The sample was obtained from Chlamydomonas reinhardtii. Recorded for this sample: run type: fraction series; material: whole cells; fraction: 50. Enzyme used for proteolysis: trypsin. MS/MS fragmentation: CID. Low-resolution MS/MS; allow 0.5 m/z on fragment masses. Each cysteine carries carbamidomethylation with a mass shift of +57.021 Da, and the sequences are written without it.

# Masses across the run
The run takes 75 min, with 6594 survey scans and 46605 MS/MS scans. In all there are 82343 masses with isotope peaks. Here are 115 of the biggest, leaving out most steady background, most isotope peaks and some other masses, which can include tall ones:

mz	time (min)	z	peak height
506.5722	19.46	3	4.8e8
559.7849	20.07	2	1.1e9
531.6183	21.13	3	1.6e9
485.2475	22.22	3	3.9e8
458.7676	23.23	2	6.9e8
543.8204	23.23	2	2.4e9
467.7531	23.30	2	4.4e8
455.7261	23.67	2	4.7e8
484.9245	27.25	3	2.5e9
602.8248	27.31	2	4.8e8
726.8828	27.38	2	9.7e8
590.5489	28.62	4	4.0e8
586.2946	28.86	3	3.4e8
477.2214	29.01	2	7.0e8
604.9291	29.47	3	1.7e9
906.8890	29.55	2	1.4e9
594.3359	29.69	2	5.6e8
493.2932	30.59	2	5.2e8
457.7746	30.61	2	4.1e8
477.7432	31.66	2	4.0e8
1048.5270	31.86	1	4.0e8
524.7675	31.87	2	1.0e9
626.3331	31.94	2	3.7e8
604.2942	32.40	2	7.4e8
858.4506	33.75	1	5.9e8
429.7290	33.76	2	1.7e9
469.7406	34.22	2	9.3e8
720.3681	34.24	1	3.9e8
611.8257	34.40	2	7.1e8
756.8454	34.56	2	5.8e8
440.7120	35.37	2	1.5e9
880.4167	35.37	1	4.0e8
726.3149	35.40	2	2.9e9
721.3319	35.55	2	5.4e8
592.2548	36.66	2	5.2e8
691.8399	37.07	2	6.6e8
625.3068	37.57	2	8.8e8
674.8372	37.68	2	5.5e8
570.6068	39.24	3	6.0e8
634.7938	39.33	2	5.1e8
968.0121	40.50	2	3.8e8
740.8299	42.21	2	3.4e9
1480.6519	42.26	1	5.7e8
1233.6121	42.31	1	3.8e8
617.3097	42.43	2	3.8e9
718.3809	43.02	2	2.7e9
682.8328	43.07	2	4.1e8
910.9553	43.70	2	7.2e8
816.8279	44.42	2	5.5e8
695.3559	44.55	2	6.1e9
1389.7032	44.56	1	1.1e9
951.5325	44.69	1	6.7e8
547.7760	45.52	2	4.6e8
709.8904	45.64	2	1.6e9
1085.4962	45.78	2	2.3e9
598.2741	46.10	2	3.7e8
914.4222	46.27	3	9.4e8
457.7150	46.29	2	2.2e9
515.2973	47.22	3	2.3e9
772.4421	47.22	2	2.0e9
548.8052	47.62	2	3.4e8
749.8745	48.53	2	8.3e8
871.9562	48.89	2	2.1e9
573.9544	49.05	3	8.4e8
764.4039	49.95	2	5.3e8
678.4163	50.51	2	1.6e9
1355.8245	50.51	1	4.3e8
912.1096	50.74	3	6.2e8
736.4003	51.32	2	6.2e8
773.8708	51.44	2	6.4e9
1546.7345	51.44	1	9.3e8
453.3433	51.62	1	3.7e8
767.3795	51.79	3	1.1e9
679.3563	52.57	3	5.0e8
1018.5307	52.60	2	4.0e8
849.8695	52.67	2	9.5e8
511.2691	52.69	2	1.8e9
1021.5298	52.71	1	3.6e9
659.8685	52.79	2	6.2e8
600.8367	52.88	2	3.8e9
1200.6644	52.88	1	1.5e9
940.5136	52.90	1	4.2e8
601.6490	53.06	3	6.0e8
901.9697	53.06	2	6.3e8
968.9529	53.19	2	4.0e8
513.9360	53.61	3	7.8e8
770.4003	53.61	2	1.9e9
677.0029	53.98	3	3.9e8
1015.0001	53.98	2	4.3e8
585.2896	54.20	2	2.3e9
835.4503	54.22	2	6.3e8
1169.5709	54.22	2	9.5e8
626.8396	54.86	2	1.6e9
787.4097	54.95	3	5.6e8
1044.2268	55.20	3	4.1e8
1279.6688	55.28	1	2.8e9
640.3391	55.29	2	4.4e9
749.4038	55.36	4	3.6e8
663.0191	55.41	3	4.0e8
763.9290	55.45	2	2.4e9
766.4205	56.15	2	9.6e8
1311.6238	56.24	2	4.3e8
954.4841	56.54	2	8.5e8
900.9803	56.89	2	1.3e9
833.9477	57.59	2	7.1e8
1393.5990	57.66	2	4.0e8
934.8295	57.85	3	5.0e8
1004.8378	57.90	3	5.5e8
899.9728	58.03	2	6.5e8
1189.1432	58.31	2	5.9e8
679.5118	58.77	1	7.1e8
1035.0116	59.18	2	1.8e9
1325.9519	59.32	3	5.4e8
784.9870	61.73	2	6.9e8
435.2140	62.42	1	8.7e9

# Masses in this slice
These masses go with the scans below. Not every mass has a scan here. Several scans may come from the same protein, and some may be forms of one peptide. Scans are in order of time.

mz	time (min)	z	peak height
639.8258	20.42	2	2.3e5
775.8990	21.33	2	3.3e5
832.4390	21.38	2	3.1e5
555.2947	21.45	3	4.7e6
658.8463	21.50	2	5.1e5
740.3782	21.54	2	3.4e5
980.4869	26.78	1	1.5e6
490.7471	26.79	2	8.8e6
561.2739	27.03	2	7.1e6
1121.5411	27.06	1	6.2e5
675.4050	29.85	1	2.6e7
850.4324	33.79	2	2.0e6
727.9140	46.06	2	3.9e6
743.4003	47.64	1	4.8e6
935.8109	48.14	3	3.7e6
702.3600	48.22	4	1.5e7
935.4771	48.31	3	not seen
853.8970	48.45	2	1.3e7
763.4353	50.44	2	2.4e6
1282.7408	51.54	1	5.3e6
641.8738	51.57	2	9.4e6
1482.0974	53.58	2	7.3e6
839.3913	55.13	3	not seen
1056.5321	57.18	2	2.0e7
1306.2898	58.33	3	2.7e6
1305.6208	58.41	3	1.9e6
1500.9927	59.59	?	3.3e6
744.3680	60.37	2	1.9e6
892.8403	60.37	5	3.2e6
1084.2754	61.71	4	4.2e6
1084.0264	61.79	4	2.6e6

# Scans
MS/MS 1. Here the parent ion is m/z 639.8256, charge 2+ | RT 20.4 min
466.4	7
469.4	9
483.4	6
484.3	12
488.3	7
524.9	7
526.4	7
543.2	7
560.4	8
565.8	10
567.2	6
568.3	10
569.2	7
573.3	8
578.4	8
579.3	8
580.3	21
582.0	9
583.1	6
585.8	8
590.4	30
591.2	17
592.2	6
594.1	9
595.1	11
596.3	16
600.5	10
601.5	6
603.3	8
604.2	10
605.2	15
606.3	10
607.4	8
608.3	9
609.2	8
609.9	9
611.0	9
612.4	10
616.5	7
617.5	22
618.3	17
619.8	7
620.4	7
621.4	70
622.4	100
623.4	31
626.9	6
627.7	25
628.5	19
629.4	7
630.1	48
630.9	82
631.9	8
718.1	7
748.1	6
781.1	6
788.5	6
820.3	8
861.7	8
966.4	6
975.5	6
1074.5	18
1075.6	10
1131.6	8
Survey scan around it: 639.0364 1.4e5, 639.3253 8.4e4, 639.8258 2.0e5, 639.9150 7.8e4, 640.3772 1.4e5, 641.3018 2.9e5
Potential peptides:
  RYGLCGPNGVGK picked at isotope +1: 45%
Protein: Elongation factor 3 (CHLRE_04g222700v5, A8ISZ1), if the peptide is right
Annotation: y8 (788.5) | b9 (975.5) | b10 (1074.5) | b11 (1131.6) | a5 (622.4) | p-18^2 (630.1) | b10 M+1 (1075.6)

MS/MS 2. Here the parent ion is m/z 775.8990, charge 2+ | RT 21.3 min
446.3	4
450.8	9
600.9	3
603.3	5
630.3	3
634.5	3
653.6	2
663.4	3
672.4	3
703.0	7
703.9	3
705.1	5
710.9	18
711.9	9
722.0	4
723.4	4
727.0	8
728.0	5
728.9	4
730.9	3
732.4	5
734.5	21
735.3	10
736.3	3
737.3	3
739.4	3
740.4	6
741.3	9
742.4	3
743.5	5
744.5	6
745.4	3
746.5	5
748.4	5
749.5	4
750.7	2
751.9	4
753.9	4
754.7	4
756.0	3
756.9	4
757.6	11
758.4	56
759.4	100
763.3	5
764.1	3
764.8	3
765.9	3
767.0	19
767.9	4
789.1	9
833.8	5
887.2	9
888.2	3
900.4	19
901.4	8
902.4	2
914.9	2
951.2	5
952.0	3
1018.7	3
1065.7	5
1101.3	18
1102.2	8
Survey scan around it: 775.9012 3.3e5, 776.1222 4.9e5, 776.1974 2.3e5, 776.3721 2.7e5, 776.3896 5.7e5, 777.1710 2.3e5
Potential peptides: unassigned

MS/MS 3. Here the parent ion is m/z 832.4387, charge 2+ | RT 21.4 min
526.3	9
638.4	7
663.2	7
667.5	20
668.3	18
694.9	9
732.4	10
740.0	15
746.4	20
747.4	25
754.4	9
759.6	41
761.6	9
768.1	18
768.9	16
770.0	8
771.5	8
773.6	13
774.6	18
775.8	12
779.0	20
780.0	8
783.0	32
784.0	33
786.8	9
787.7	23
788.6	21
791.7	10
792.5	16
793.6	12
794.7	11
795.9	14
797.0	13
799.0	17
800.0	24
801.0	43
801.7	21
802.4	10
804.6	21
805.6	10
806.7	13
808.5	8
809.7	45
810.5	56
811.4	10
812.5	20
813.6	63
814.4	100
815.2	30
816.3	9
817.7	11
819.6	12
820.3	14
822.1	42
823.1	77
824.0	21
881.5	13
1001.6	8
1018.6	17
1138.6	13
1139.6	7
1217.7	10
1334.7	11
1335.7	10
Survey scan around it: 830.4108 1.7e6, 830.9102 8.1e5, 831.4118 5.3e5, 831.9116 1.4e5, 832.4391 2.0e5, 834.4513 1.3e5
Potential peptides:
  IAYVAQHAFHHLEK: 99%
Protein: Elongation factor 3 (CHLRE_04g222700v5, A8ISZ1)
Annotation: y4 (526.3) | y5 (663.2) | y6 (810.5) | y7 (881.5) | y8 (1018.6) | y10 (1217.7) | b9 (1001.6) | b10 (1138.6) | b11^2 (638.4) | b13^2 (759.6) | p-18^2 (823.1) | y6 M+1 (811.4) | b10 M+1 (1139.6)

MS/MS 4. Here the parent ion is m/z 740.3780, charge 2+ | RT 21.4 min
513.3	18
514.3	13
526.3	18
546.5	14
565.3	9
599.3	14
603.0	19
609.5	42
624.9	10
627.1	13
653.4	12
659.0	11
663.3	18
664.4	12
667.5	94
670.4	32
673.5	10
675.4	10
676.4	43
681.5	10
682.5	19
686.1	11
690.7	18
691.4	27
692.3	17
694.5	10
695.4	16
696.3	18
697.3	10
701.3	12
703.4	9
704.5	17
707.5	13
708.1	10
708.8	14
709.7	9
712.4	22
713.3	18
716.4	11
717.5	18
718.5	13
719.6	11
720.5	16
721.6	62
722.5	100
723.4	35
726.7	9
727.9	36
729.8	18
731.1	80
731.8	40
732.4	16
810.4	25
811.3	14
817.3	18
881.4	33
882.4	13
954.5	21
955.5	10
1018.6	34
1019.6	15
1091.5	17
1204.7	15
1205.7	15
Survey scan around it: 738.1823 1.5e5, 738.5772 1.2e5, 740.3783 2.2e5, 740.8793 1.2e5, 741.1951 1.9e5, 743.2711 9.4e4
Relative to scan 3, the neutral mass is about 184.12 Da lighter. The peaks in common include that scan's y4, y5, y6, y7 and y8. Shifted by that mass, divided by the ion's charge: scan 3's b9 to 817.3 (b7 here), b10 to 954.5 (b8 here), b13^2 to 667.5 (b11^2 here).
Potential peptides:
  YVAQHAFHHLEK: 99%
Protein: Elongation factor 3 (CHLRE_04g222700v5, A8ISZ1)
Annotation: y4 (526.3) | y5 (663.3) | y6 (810.4) | y7 (881.4) | y8 (1018.6) | y10^2 (609.5) | b5 (599.3) | b6 (670.4) | b7 (817.3) | b8 (954.5) | b9 (1091.5) | b11^2 (667.5) | p-18^2 (731.1) | y6 M+1 (811.3) | y7 M+1 (882.4) | b8 M+1 (955.5) | y8 M+1 (1019.6)

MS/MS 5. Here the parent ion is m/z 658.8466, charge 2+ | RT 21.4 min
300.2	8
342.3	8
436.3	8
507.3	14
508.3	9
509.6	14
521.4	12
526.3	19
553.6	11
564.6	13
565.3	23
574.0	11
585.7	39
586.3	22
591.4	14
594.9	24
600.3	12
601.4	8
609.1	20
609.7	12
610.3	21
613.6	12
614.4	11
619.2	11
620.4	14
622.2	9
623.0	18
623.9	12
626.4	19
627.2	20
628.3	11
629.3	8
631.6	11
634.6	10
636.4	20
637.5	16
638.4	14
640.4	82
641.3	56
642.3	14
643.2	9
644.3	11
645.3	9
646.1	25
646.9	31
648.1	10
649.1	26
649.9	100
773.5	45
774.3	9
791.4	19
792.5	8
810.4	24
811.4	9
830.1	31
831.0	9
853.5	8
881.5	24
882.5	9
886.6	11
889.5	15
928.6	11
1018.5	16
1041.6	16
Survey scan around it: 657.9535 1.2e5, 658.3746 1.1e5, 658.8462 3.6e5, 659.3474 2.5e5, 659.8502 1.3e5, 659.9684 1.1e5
Against scan 4, the neutral mass is about 163.06 Da lighter. The peaks in common include scan 4's y4, y6, y7 and y8. Moved by the same mass, divided by the ion's charge: scan 4's b5 to 436.3 (b4 here), b6 to 507.3 (b5 here), b8 to 791.4 (b7 here), b11^2 to 585.7 (b10^2 here).
Potential peptides:
  VAQHAFHHLEK: 99%
Protein: Elongation factor 3 (CHLRE_04g222700v5, A8ISZ1)
Annotation: y4 (526.3) | y6 (810.4) | y7 (881.5) | y8 (1018.5) | y9^2 (574.0) | b4 (436.3) | b5 (507.3) | b7 (791.4) | b10^2 (585.7) | b6-18 (636.4) | p-18^2 (649.9) | y6 M+1 (811.4) | y7 M+1 (882.5)

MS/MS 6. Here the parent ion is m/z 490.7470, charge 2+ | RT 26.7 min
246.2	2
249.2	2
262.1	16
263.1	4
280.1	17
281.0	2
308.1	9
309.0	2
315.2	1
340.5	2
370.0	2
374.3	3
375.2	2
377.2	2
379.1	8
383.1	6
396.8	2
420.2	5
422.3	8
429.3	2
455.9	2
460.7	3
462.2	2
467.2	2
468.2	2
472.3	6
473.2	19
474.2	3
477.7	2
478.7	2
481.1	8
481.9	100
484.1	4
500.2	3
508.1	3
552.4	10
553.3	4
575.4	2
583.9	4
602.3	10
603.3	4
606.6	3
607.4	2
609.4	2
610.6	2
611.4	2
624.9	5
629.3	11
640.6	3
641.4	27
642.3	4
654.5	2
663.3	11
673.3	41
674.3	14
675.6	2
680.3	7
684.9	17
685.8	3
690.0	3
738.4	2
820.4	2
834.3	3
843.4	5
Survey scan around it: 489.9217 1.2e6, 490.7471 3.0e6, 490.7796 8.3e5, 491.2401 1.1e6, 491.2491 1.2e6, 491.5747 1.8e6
Potential peptides:
  CFAEVQVK: 99%
Protein: Elongation factor 3 (CHLRE_04g222700v5, A8ISZ1)
Annotation: y3 (374.3) | y4 (473.2) | y5 (602.3) | y6 (673.3) | b2 (308.1) | b3 (379.1) | b4 (508.1) | b7 (834.3) | a2 (280.1) | p-18^2 (481.9) | y4 M+1 (474.2) | y5 M+1 (603.3) | y6 M+1 (674.3)

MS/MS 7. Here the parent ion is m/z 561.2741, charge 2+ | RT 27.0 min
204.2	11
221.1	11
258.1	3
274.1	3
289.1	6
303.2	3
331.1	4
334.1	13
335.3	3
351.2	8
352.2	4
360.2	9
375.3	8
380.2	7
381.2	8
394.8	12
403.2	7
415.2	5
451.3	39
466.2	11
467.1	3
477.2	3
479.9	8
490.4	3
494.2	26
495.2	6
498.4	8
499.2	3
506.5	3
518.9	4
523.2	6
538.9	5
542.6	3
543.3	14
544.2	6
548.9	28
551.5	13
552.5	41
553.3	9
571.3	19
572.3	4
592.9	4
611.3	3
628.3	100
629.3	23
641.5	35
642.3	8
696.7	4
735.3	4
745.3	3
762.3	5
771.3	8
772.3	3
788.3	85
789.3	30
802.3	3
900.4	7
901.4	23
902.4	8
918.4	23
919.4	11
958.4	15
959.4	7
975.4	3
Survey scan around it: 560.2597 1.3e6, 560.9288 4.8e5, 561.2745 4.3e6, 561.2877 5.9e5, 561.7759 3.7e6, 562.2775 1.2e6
Potential peptides:
  YGLCGPNGVGK: 99%
Protein: Elongation factor 3 (CHLRE_04g222700v5, A8ISZ1)
Annotation: y2 (204.2) | y3 (303.2) | y4 (360.2) | y6 (571.3) | y7 (628.3) | y8 (788.3) | y8^2 (394.8) | y9 (901.4) | y9^2 (451.3) | y10 (958.4) | y10^2 (479.9) | b2 (221.1) | b3 (334.1) | b4 (494.2) | b7 (762.3) | b9 (918.4) | b10 (975.4) | y7-17 (611.3) | y8-17 (771.3) | b7-17 (745.3) | b8-17 (802.3) | b9-18 (900.4) | a4 (466.2) | a5 (523.2) | p-18^2 (552.5) | b4 M+1 (495.2) | y6 M+1 (572.3) | y7 M+1 (629.3) | y8-17 M+1 (772.3) | y8 M+1 (789.3) | y9 M+1 (902.4) | b9 M+1 (919.4) | y10 M+1 (959.4)

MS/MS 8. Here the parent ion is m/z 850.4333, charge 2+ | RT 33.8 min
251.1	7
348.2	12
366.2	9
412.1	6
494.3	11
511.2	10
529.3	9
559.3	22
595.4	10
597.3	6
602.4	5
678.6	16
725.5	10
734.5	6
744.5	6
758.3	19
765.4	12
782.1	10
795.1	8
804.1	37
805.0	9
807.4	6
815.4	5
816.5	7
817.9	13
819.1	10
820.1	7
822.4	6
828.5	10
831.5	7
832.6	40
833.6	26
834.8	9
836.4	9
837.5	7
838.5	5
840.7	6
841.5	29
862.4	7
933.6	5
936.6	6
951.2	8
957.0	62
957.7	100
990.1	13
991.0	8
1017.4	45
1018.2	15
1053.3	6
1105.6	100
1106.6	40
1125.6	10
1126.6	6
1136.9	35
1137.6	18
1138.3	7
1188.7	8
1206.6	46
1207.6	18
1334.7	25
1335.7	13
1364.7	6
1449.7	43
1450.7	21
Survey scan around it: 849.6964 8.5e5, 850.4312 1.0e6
Potential peptides:
  HLDKTPNEYIQWR: 99%
Protein: Elongation factor 3 (CHLRE_04g222700v5, A8ISZ1)
Annotation: y4 (602.4) | y5 (765.4) | y8 (1105.6) | y9 (1206.6) | y10 (1334.7) | y11 (1449.7) | y11^2 (725.5) | y12^2 (782.1) | b2 (251.1) | b3 (366.2) | b4 (494.3) | b5 (595.4) | y9-18 (1188.7) | b3-18 (348.2) | p-18^2 (841.5) | y8 M+1 (1106.6) | y9 M+1 (1207.6) | y10 M+1 (1335.7) | y11 M+1 (1450.7)

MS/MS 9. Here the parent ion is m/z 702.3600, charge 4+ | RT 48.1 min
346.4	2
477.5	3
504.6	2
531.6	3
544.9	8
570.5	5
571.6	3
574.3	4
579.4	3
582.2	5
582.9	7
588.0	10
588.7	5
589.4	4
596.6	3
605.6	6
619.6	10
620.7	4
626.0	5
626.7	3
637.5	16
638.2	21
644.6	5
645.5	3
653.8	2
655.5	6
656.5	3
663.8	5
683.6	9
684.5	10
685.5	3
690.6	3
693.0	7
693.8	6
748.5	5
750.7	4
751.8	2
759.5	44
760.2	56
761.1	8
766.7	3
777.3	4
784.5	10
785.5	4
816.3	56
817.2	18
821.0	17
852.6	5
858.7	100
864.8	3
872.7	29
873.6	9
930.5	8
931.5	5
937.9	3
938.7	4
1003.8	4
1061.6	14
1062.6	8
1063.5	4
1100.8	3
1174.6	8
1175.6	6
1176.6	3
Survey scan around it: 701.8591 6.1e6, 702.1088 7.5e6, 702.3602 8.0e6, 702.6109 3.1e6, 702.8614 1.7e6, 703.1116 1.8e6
Potential peptides:
  TMLMKPDIMLLDEPTNHLDVHNVK picked at isotope +2: 90%
Protein: Elongation factor 3 (CHLRE_04g222700v5, A8ISZ1)
Annotation: y11^2 (637.5) | y13^2 (759.5) | y14^2 (816.3) | y15^2 (872.7) | b8 (930.5) | b9 (1061.6) | b10 (1174.6) | b10^2 (588.0) | y5-17 (579.4) | b8 M+1 (931.5) | b9 M+1 (1062.6) | b10 M+1 (1175.6)

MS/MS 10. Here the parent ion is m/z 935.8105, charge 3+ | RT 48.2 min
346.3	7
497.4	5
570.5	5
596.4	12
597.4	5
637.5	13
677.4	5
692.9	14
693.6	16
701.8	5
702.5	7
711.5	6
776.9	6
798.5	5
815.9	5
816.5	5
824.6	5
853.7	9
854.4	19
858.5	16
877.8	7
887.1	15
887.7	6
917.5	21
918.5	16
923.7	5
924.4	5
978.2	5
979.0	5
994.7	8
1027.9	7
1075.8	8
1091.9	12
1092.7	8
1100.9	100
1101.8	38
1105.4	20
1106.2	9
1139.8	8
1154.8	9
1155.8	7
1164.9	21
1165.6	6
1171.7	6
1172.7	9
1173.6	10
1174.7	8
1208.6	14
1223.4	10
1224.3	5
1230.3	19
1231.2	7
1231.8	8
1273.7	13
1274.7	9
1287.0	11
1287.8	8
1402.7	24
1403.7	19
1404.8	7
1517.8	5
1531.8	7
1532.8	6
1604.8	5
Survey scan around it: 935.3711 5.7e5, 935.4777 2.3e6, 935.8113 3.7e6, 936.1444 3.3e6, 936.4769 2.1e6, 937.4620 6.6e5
Potential peptides:
  TMLMKPDIMLLDEPTNHLDVHNVK picked at isotope +1: 99%
Protein: Elongation factor 3 (CHLRE_04g222700v5, A8ISZ1)
Annotation: y4 (497.4) | y5 (596.4) | y6 (711.5) | y7 (824.6) | y9 (1075.8) | y11 (1273.7) | y11^2 (637.5) | y13 (1517.8) | y17^2 (994.7) | y19^2 (1100.9) | y20^2 (1164.9) | y20^3 (776.9) | y21^2 (1230.3) | y22^2 (1287.0) | y22^3 (858.5) | b3 (346.3) | b6 (702.5) | b13 (1531.8) | b19^2 (1105.4) | b20^2 (1154.8) | b21^2 (1223.4) | b23^3 (887.1) | y12 or b12 (1402.7) | y5 M+1 (597.4) | y11 M+1 (1274.7) | b13 M+1 (1532.8)

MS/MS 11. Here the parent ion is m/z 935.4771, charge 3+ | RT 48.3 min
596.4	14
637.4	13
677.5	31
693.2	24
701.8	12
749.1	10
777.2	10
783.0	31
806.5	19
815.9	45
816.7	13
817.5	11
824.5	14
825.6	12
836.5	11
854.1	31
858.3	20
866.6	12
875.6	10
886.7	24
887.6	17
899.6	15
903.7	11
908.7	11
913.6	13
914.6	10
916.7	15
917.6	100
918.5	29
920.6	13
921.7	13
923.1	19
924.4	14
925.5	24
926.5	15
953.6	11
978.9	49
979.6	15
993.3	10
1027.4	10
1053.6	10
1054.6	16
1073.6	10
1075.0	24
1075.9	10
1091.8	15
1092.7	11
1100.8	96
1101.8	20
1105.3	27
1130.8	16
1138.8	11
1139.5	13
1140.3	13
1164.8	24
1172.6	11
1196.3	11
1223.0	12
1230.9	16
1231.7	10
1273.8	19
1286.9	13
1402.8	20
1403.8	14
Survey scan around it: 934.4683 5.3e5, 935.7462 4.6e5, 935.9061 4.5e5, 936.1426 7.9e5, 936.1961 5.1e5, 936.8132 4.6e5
Potential peptides:
  TMLMKPDIMLLDEPTNHLDVHNVK: 90%
Protein: Elongation factor 3 (CHLRE_04g222700v5, A8ISZ1)
Annotation: y5 (596.4) | y7 (824.5) | y11 (1273.8) | y14^2 (815.9) | y19^2 (1100.8) | y20^2 (1164.8) | y22^2 (1286.9) | b19^2 (1105.3) | b22^3 (854.1) | b8-17 or b16-18^2 (913.6) | y12 or b12 (1402.8)

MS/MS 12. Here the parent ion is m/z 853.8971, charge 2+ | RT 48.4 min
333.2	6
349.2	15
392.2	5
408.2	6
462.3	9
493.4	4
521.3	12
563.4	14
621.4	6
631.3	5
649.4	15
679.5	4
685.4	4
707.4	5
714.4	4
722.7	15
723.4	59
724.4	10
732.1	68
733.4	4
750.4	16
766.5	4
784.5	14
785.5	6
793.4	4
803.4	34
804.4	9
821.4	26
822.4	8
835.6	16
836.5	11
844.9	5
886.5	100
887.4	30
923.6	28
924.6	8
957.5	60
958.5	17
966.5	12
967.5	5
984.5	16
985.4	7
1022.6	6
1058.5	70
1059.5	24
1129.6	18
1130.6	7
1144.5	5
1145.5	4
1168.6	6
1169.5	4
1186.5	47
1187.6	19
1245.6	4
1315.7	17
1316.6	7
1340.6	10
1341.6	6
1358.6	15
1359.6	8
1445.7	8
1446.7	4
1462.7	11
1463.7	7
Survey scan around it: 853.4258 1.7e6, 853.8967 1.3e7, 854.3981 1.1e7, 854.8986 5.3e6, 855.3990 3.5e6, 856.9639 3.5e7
Potential peptides:
  MIFEGATAYCTLSSR: 99%
Protein: Elongation factor 3 (CHLRE_04g222700v5, A8ISZ1)
Annotation: y3 (349.2) | y4 (462.3) | y5 (563.4) | y6 (723.4) | y7 (886.5) | y8 (957.5) | y9 (1058.5) | y10 (1129.6) | y11 (1186.5) | y12 (1315.7) | y13 (1462.7) | y13^2 (732.1) | b3 (392.2) | b4 (521.3) | b6 (649.4) | b7 (750.4) | b8 (821.4) | b9 (984.5) | b10 (1144.5) | b11 (1245.6) | b12 (1358.6) | y11-18 (1168.6) | b6-18 (631.3) | b8-18 (803.4) | b9-18 (966.5) | b12-18 (1340.6) | a4 (493.4) | a6 (621.4) | a8 (793.4) | p-18^2 (844.9) | y6 M+1 (724.4) | b8-18 M+1 (804.4) | b8 M+1 (822.4) | y7 M+1 (887.4) | y8 M+1 (958.5) | b9 M+1 (985.4) | y9 M+1 (1059.5) | y10 M+1 (1130.6) | b10 M+1 (1145.5) | y11 M+1 (1187.6) | y12 M+1 (1316.6) | b12-18 M+1 (1341.6) | b12 M+1 (1359.6) | y13 M+1 (1463.7)

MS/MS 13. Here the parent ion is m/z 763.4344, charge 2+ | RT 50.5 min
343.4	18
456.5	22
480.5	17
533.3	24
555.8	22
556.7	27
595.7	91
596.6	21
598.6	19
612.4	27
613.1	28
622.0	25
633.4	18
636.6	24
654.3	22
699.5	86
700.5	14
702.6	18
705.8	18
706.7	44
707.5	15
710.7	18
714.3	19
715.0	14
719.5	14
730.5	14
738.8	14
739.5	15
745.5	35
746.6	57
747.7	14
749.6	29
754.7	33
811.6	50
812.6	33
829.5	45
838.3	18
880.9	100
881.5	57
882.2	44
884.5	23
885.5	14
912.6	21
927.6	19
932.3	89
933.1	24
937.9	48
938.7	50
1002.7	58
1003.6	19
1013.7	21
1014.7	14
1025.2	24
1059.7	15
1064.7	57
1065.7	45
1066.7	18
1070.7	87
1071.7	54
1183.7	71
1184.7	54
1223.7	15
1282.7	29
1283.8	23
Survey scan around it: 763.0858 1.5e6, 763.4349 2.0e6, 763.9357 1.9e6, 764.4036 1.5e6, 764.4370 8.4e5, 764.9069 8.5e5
Potential peptides:
  DKVIGTYLGVFVSK: 99%
Protein: Elongation factor 3 (CHLRE_04g222700v5, A8ISZ1)
Annotation: y4 (480.5) | y6 (636.6) | y7 (749.6) | y8 (912.6) | y9 (1013.7) | y10 (1070.7) | y11 (1183.7) | y12 (1282.7) | b3 (343.4) | b4 (456.5) | p-18^2 (754.7) | y9 M+1 (1014.7) | y10 M+1 (1071.7) | y11 M+1 (1184.7) | y12 M+1 (1283.8)

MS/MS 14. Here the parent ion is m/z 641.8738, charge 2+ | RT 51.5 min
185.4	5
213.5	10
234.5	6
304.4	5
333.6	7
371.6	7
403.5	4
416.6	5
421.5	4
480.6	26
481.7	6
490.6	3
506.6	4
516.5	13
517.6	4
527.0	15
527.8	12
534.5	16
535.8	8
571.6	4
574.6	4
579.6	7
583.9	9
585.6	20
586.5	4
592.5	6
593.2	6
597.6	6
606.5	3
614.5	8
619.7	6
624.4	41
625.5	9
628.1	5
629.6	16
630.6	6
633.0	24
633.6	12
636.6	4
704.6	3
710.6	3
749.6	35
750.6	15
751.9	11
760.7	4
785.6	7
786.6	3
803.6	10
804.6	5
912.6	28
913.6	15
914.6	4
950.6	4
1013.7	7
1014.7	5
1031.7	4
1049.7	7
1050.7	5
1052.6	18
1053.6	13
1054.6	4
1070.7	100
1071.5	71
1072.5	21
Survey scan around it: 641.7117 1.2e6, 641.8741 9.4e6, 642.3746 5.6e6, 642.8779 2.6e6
Against scan 13, the neutral mass is about 243.12 Da lighter. Recurring here: scan 13's y6, y7, y8, y9 and y10.
Potential peptides:
  VIGTYLGVFVSK: 99%
Protein: Elongation factor 3 (CHLRE_04g222700v5, A8ISZ1)
Annotation: y5 (579.6) | y6 (636.6) | y7 (749.6) | y8 (912.6) | y9 (1013.7) | y10 (1070.7) | y11^2 (592.5) | b5 (534.5) | b7 (704.6) | b8 (803.6) | b9 (950.6) | b10 (1049.7) | y10-18 (1052.6) | y10-18^2 (527.0) | b5-18 (516.5) | b6-18 (629.6) | b8-18 (785.6) | b10-18 (1031.7) | a2 (185.4) | p-18^2 (633.0) | b5-18 M+1 (517.6) | b6-18 M+1 (630.6) | y7 M+1 (750.6) | b8-18 M+1 (786.6) | b8 M+1 (804.6) | y8 M+1 (913.6) | y9 M+1 (1014.7) | b10 M+1 (1050.7) | y10-18 M+1 (1053.6) | y10 M+1 (1071.5)

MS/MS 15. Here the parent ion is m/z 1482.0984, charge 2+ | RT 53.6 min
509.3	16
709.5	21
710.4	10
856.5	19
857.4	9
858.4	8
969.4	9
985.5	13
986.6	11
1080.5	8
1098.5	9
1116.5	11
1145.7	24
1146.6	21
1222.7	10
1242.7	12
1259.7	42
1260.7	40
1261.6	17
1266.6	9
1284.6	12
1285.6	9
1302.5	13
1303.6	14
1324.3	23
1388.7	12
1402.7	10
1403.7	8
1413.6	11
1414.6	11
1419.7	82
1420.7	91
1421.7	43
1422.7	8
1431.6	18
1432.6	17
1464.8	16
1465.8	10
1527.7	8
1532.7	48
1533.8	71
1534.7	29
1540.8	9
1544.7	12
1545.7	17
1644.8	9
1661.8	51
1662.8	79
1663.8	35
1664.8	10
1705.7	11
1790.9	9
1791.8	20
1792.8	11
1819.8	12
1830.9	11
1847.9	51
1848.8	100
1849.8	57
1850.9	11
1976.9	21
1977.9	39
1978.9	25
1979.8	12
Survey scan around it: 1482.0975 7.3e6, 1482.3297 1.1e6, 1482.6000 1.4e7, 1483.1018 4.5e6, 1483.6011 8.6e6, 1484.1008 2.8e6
Potential peptides:
  STEYFDDEEGEELCNCEFSLAYGAK: 99%
Protein: Elongation factor 3 (CHLRE_04g222700v5, A8ISZ1)
Annotation: y5 (509.3) | y7 (709.5) | y8 (856.5) | y9 (985.5) | y10 (1145.7) | y11 (1259.7) | y12 (1419.7) | y13 (1532.7) | y14 (1661.8) | y15 (1790.9) | y16 (1847.9) | y17 (1976.9) | b7 (858.4) | b9 (1116.5) | b11 (1302.5) | b12 (1431.6) | b13 (1544.7) | y12-17 (1402.7) | y14-17 (1644.8) | y16-17 (1830.9) | b8-18 (969.4) | b9-18 (1098.5) | b11-18 (1284.6) | b12-18 (1413.6) | y8 M+1 (857.4) | y10 M+1 (1146.6) | y11 M+1 (1260.7) | b11-18 M+1 (1285.6) | y12-17 M+1 (1403.7) | b12-18 M+1 (1414.6) | y12 M+1 (1420.7) | b12 M+1 (1432.6)

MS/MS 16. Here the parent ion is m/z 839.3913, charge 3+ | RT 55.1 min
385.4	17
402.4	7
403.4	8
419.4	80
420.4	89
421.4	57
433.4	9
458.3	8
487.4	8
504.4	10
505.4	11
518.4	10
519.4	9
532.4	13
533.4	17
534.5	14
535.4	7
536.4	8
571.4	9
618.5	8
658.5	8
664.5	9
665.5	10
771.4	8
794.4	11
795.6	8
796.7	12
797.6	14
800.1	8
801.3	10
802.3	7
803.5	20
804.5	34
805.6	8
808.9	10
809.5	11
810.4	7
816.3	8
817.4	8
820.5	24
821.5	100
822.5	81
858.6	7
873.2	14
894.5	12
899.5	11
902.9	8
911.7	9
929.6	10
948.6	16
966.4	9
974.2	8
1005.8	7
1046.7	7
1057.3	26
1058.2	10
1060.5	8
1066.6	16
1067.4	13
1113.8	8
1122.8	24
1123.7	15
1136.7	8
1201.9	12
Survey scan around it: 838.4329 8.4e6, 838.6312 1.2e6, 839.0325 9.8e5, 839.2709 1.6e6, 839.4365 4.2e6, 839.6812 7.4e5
Potential peptides:
  SYEYEVQWANTAADQTSWLPR picked at isotope +1: 45%
Protein: Elongation factor 3 (CHLRE_04g222700v5, A8ISZ1), if the peptide is right
Annotation: y3 (385.4) | y4 (571.4) | y5 (658.5) | y14^2 (808.9) | y15^2 (873.2) | b6 (771.4) | b7 (899.5) | b16^2 (929.6) | b19^2 (1122.8) | y14-18^2 (800.1)

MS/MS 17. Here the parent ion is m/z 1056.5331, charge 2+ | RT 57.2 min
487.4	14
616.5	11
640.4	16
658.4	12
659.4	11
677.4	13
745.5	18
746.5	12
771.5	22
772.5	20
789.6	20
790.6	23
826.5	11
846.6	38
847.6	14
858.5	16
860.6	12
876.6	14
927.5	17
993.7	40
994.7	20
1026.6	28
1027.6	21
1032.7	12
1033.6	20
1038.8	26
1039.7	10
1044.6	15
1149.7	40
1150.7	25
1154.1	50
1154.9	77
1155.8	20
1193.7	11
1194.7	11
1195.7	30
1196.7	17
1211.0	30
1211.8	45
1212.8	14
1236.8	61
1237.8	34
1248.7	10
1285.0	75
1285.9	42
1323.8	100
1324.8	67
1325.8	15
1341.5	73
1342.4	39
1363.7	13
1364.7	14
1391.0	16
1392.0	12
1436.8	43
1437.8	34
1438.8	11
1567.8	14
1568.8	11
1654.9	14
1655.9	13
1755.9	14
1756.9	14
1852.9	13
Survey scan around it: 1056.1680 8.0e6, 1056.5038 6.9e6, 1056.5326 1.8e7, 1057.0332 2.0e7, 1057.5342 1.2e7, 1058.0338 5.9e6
Potential peptides:
  EQVTSMLSSVGFTEELLNK: 99%
Protein: Elongation factor 3 (CHLRE_04g222700v5, A8ISZ1)
Annotation: y4 (487.4) | y5 (616.5) | y6 (745.5) | y7 (846.6) | y8 (993.7) | y10 (1149.7) | y11 (1236.8) | y12 (1323.8) | y13 (1436.8) | y14 (1567.8) | y15 (1654.9) | y16 (1755.9) | b7 (789.6) | b8 (876.6) | y9-18 (1032.7) | y9-17 (1033.6) | b6-18 (658.4) | b7-18 (771.5) | b8-18 (858.5) | b10-18 (1044.6) | b12-18 (1248.7) | y7 M+1 (847.6) | y8 M+1 (994.7) | y10 M+1 (1150.7) | y11 M+1 (1237.8) | y12 M+1 (1324.8) | y13 M+1 (1437.8) | y14 M+1 (1568.8) | y15 M+1 (1655.9) | y16 M+1 (1756.9)

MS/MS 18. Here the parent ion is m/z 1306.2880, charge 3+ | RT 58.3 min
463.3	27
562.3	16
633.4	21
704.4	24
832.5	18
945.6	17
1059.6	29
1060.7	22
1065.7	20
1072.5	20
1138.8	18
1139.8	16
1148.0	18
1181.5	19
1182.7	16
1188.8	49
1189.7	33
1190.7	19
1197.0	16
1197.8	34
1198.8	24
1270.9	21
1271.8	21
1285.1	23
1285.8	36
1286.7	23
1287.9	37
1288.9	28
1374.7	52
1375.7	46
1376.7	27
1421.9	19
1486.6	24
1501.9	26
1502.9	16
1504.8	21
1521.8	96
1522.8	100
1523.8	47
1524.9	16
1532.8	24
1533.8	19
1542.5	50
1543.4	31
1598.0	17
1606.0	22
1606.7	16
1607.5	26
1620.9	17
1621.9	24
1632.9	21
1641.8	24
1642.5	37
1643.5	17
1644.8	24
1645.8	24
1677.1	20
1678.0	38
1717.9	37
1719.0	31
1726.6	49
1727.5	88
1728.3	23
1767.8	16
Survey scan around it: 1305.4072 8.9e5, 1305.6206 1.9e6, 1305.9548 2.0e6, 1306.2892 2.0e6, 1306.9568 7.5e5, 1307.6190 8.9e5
Potential peptides:
  TVYVEHDIDGSLSDLN(deam)CVEFVFADENLQAAVNTTK picked at isotope +2: 65%
  TVYVEHDIDGSLSDLNCVEFVFADENLQAAVNTTK picked at isotope +3: 15%
  TVYVEHDIDGSLSDLNCVEFVFADEN(deam)LQAAVNTTK picked at isotope +2: 10%
The extra dalton could be deamidation or an isotope peak.
Protein: Elongation factor 3 (CHLRE_04g222700v5, A8ISZ1)
Annotation (top candidate): y5 (562.3) | y6 (633.4) | y7 (704.4) | y8 (832.5) | y9 (945.6) | y10 (1059.6) | y13 (1374.7) | y14 (1521.8) | y15 (1620.9) | y16 (1767.8) | b9 (1072.5) | b15 (1644.8) | b20^2 (1148.0) | b21^2 (1197.8) | b27^2 (1542.5) | b28^2 (1606.7) | b29^2 (1641.8) | y14-17 (1504.8) | b19-18^2 (1065.7) | b29-18^2 (1632.9) | y4 or b4 (463.3) | y11 or b21-18^2 (1188.8) | b31-18^2 or y31-18^2 (1717.9) | y31^2 or b31^2 (1726.6) | y10 M+1 (1060.7) | y13 M+1 (1375.7) | y14 M+1 (1522.8) | b15 M+1 (1645.8)

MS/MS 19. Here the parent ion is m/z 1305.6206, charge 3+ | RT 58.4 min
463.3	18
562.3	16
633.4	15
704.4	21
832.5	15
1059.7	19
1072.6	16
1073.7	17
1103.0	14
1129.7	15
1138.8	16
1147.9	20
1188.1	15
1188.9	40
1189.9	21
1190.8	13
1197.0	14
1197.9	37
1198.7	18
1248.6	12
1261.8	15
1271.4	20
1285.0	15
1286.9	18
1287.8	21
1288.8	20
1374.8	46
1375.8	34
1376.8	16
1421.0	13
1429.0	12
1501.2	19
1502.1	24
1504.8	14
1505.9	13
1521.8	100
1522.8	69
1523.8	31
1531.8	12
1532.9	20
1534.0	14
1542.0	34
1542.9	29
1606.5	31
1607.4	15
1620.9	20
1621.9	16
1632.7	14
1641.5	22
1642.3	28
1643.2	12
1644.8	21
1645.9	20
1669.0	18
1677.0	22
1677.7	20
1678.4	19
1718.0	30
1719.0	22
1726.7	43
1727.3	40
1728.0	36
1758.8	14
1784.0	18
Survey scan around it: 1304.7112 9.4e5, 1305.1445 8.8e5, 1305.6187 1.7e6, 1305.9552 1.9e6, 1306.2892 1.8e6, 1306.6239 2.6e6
Potential peptides:
  TVYVEHDIDGSLSDLNCVEFVFADENLQAAVNTTK picked at isotope +1: 80%
  TVYVEHDIDGSLSDLN(deam)CVEFVFADENLQAAVNTTK: 5%
The extra dalton could be deamidation or an isotope peak.
Protein: Elongation factor 3 (CHLRE_04g222700v5, A8ISZ1)
Annotation (top candidate): y5 (562.3) | y6 (633.4) | y7 (704.4) | y8 (832.5) | y10 (1059.7) | y13 (1374.8) | y14 (1521.8) | y15 (1620.9) | b9 (1072.6) | b14 (1531.8) | b15 (1644.8) | b16 (1758.8) | b20^2 (1147.9) | b27^2 (1542.0) | b29^2 (1641.5) | b30^2 (1677.0) | y14-17 (1504.8) | b21-18^2 (1188.1) | b22-18^2 (1261.8) | b27-18^2 (1532.9) | y4 or b4 (463.3) | y31^2 or b31^2 (1726.7) | y13 M+1 (1375.8) | y14-17 M+1 (1505.9) | y14 M+1 (1522.8) | y15 M+1 (1621.9) | b15 M+1 (1645.9)

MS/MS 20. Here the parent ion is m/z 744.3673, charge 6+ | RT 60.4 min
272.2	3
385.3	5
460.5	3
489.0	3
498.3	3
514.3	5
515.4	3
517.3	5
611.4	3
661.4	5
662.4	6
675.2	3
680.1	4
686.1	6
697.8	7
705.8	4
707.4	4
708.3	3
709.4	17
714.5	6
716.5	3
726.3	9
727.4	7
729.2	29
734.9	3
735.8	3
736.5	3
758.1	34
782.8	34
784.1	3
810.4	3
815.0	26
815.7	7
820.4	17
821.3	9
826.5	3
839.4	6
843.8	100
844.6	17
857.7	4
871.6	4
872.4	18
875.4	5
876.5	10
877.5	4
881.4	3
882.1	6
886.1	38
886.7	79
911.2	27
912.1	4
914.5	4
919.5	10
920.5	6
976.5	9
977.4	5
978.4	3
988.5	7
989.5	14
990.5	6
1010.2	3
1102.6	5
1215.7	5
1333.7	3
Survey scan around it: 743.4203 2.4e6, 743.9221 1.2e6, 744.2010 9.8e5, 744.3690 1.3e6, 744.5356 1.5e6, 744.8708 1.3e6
Potential peptides:
  WLEDYLVGLDEVSSIIVSHDSGFLDHVCTHIIDYNNRK picked at isotope +2: 30%
  WLEDYLVGLDEVSSIIVSHDSGFLDHVCTHIIDYNN(deam)RK picked at isotope +1: 15%
  WLEDYLVGLDEVSSIIVSHDSGFLDHVCTHIIDYN(deam)NRK picked at isotope +1: 15%
The extra dalton could be deamidation or an isotope peak.
Protein: Elongation factor 3 (CHLRE_04g222700v5, A8ISZ1), if the peptide is right
Annotation (top candidate): y21^3 (843.8) | y22^3 (876.5) | b5 (707.4) | b6 (820.4) | b7 (919.5) | b8 (976.5) | b11 (1333.7) | y4-17 (514.3) | a2 (272.2) | b6 M+1 (821.3) | b7 M+1 (920.5) | b8 M+1 (977.4)

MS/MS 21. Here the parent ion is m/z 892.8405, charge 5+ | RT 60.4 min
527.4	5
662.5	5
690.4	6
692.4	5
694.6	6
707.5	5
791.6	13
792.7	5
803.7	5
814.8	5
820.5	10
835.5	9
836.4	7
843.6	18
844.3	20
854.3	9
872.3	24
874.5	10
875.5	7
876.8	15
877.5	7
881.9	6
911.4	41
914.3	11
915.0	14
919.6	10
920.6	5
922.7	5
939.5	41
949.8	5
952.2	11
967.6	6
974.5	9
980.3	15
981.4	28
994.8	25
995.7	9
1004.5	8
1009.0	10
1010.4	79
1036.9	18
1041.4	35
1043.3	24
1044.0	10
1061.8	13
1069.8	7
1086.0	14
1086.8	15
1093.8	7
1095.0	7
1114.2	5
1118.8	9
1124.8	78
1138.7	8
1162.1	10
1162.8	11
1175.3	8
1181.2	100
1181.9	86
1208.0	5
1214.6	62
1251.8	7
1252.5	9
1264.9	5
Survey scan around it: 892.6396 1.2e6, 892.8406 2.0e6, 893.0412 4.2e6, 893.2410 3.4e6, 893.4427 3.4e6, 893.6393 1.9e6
Potential peptides:
  WLEDYLVGLDEVSSIIVSHDSGFLDHVCTHIIDYNNRK picked at isotope +1: 90%
Protein: Elongation factor 3 (CHLRE_04g222700v5, A8ISZ1)
Annotation: y13^2 (835.5) | y21^2 (1264.9) | y21^3 (843.6) | y22^3 (876.8) | y23^3 (914.3) | y24^3 (952.2) | y30^3 (1162.1) | y31^3 (1181.2) | b6 (820.5) | b7 (919.6) | b7 M+1 (920.6)

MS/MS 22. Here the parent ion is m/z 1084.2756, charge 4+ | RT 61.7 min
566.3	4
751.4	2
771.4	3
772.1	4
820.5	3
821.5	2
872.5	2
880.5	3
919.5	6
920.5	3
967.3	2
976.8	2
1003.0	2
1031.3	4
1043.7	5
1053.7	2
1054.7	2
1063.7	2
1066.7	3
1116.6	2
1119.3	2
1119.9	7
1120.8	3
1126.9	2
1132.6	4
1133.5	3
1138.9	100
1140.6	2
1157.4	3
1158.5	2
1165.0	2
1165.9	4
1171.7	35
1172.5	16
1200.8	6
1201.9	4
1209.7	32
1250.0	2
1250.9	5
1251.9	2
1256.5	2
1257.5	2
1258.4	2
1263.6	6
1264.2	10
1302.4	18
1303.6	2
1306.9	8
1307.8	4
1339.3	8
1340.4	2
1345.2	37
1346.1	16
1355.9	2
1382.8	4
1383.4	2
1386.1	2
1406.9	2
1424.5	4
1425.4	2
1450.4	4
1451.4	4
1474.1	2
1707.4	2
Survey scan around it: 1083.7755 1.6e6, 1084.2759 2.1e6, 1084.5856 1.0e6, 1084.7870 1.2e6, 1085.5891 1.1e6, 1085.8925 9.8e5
Potential peptides:
  WLEDYLVGLDEVSSIIVSHDSGFLDHVCTHIIDYNNR picked at isotope +3: 90%
Protein: Elongation factor 3 (CHLRE_04g222700v5, A8ISZ1)
Annotation: y4 (566.3) | y12^2 (771.4) | y19^2 (1157.4) | y20^2 (1200.8) | y22^2 (1306.9) | y24^2 (1406.9) | y25^2 (1450.4) | y31^3 (1171.7) | b6 (820.5) | b7 (919.5) | b6 M+1 (821.5) | b7 M+1 (920.5)

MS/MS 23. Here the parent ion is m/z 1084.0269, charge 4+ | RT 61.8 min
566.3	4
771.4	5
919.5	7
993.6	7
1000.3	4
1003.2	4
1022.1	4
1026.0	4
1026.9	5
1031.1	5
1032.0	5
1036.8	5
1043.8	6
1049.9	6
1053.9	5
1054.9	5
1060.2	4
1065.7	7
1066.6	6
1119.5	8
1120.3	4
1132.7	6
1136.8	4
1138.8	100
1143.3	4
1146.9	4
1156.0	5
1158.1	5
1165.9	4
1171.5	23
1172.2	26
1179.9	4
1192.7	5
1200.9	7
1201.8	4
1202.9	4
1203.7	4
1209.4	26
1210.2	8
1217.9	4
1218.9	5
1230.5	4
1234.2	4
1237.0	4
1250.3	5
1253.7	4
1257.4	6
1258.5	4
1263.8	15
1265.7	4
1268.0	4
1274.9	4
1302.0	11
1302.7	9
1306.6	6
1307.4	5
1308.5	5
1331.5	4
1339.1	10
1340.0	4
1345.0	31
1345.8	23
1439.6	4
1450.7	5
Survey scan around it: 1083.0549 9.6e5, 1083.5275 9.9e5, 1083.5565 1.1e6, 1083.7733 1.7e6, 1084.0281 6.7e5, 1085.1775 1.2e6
Potential peptides:
  WLEDYLVGLDEVSSIIVSHDSGFLDHVCTHIIDYNNR picked at isotope +2: 90%
Protein: Elongation factor 3 (CHLRE_04g222700v5, A8ISZ1)
Annotation: y4 (566.3) | y22^2 (1306.6) | y31^3 (1171.5) | y32^3 (1209.4) | y34^3 (1302.0) | y35^3 (1345.0) | b7 (919.5) | y35-17^3 or y35-18^3 (1339.1)

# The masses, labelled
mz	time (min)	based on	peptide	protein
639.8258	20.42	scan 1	RYGLCGPNGVGK picked at isotope +1 (only a guess)	Elongation factor 3 (A8ISZ1), if the peptide is right
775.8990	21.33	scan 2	not assigned	-
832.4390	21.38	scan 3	IAYVAQHAFHHLEK	Elongation factor 3 (A8ISZ1)
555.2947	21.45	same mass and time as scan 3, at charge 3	IAYVAQHAFHHLEK	Elongation factor 3 (A8ISZ1)
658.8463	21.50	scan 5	VAQHAFHHLEK	Elongation factor 3 (A8ISZ1)
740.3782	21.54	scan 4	YVAQHAFHHLEK	Elongation factor 3 (A8ISZ1)
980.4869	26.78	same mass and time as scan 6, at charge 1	CFAEVQVK	Elongation factor 3 (A8ISZ1)
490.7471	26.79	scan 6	CFAEVQVK	Elongation factor 3 (A8ISZ1)
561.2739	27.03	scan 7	YGLCGPNGVGK	Elongation factor 3 (A8ISZ1)
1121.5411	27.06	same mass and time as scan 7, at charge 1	YGLCGPNGVGK	Elongation factor 3 (A8ISZ1)
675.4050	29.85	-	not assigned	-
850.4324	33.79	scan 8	HLDKTPNEYIQWR	Elongation factor 3 (A8ISZ1)
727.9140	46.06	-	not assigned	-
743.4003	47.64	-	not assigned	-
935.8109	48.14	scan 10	TMLMKPDIMLLDEPTNHLDVHNVK picked at isotope +1	Elongation factor 3 (A8ISZ1)
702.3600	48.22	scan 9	TMLMKPDIMLLDEPTNHLDVHNVK picked at isotope +2	Elongation factor 3 (A8ISZ1)
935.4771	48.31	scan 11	TMLMKPDIMLLDEPTNHLDVHNVK	Elongation factor 3 (A8ISZ1)
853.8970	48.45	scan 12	MIFEGATAYCTLSSR	Elongation factor 3 (A8ISZ1)
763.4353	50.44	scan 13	DKVIGTYLGVFVSK	Elongation factor 3 (A8ISZ1)
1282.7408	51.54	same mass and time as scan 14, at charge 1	VIGTYLGVFVSK	Elongation factor 3 (A8ISZ1)
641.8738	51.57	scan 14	VIGTYLGVFVSK	Elongation factor 3 (A8ISZ1)
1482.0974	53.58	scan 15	STEYFDDEEGEELCNCEFSLAYGAK	Elongation factor 3 (A8ISZ1)
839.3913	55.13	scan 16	SYEYEVQWANTAADQTSWLPR picked at isotope +1 (only a guess)	Elongation factor 3 (A8ISZ1), if the peptide is right
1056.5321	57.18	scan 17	EQVTSMLSSVGFTEELLNK	Elongation factor 3 (A8ISZ1)
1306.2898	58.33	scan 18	TVYVEHDIDGSLSDLN(deam)CVEFVFADENLQAAVNTTK picked at isotope +2 (uncertain)	Elongation factor 3 (A8ISZ1)
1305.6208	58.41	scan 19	TVYVEHDIDGSLSDLNCVEFVFADENLQAAVNTTK picked at isotope +1 (uncertain)	Elongation factor 3 (A8ISZ1)
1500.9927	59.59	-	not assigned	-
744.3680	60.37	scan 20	WLEDYLVGLDEVSSIIVSHDSGFLDHVCTHIIDYNNRK picked at isotope +2 (only a guess)	Elongation factor 3 (A8ISZ1), if the peptide is right
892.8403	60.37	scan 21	WLEDYLVGLDEVSSIIVSHDSGFLDHVCTHIIDYNNRK picked at isotope +1	Elongation factor 3 (A8ISZ1)
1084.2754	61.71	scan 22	WLEDYLVGLDEVSSIIVSHDSGFLDHVCTHIIDYNNR picked at isotope +3	Elongation factor 3 (A8ISZ1)
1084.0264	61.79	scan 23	WLEDYLVGLDEVSSIIVSHDSGFLDHVCTHIIDYNNR picked at isotope +2	Elongation factor 3 (A8ISZ1)

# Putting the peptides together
- Scans 3, 4, 5, 6, 7, 8, 9, 10, 11, 12, 13, 14, 15, 17, 18, 19, 21, 22 and 23: 15 peptides of Elongation factor 3 (CHLRE_04g222700v5, A8ISZ1). These scans cover residues 398-411, 425-457, 473-483, 506-559, 577-638, 703-717 and 754-780 of its 1053 residues. Scans 1, 16 and 20 may belong here too.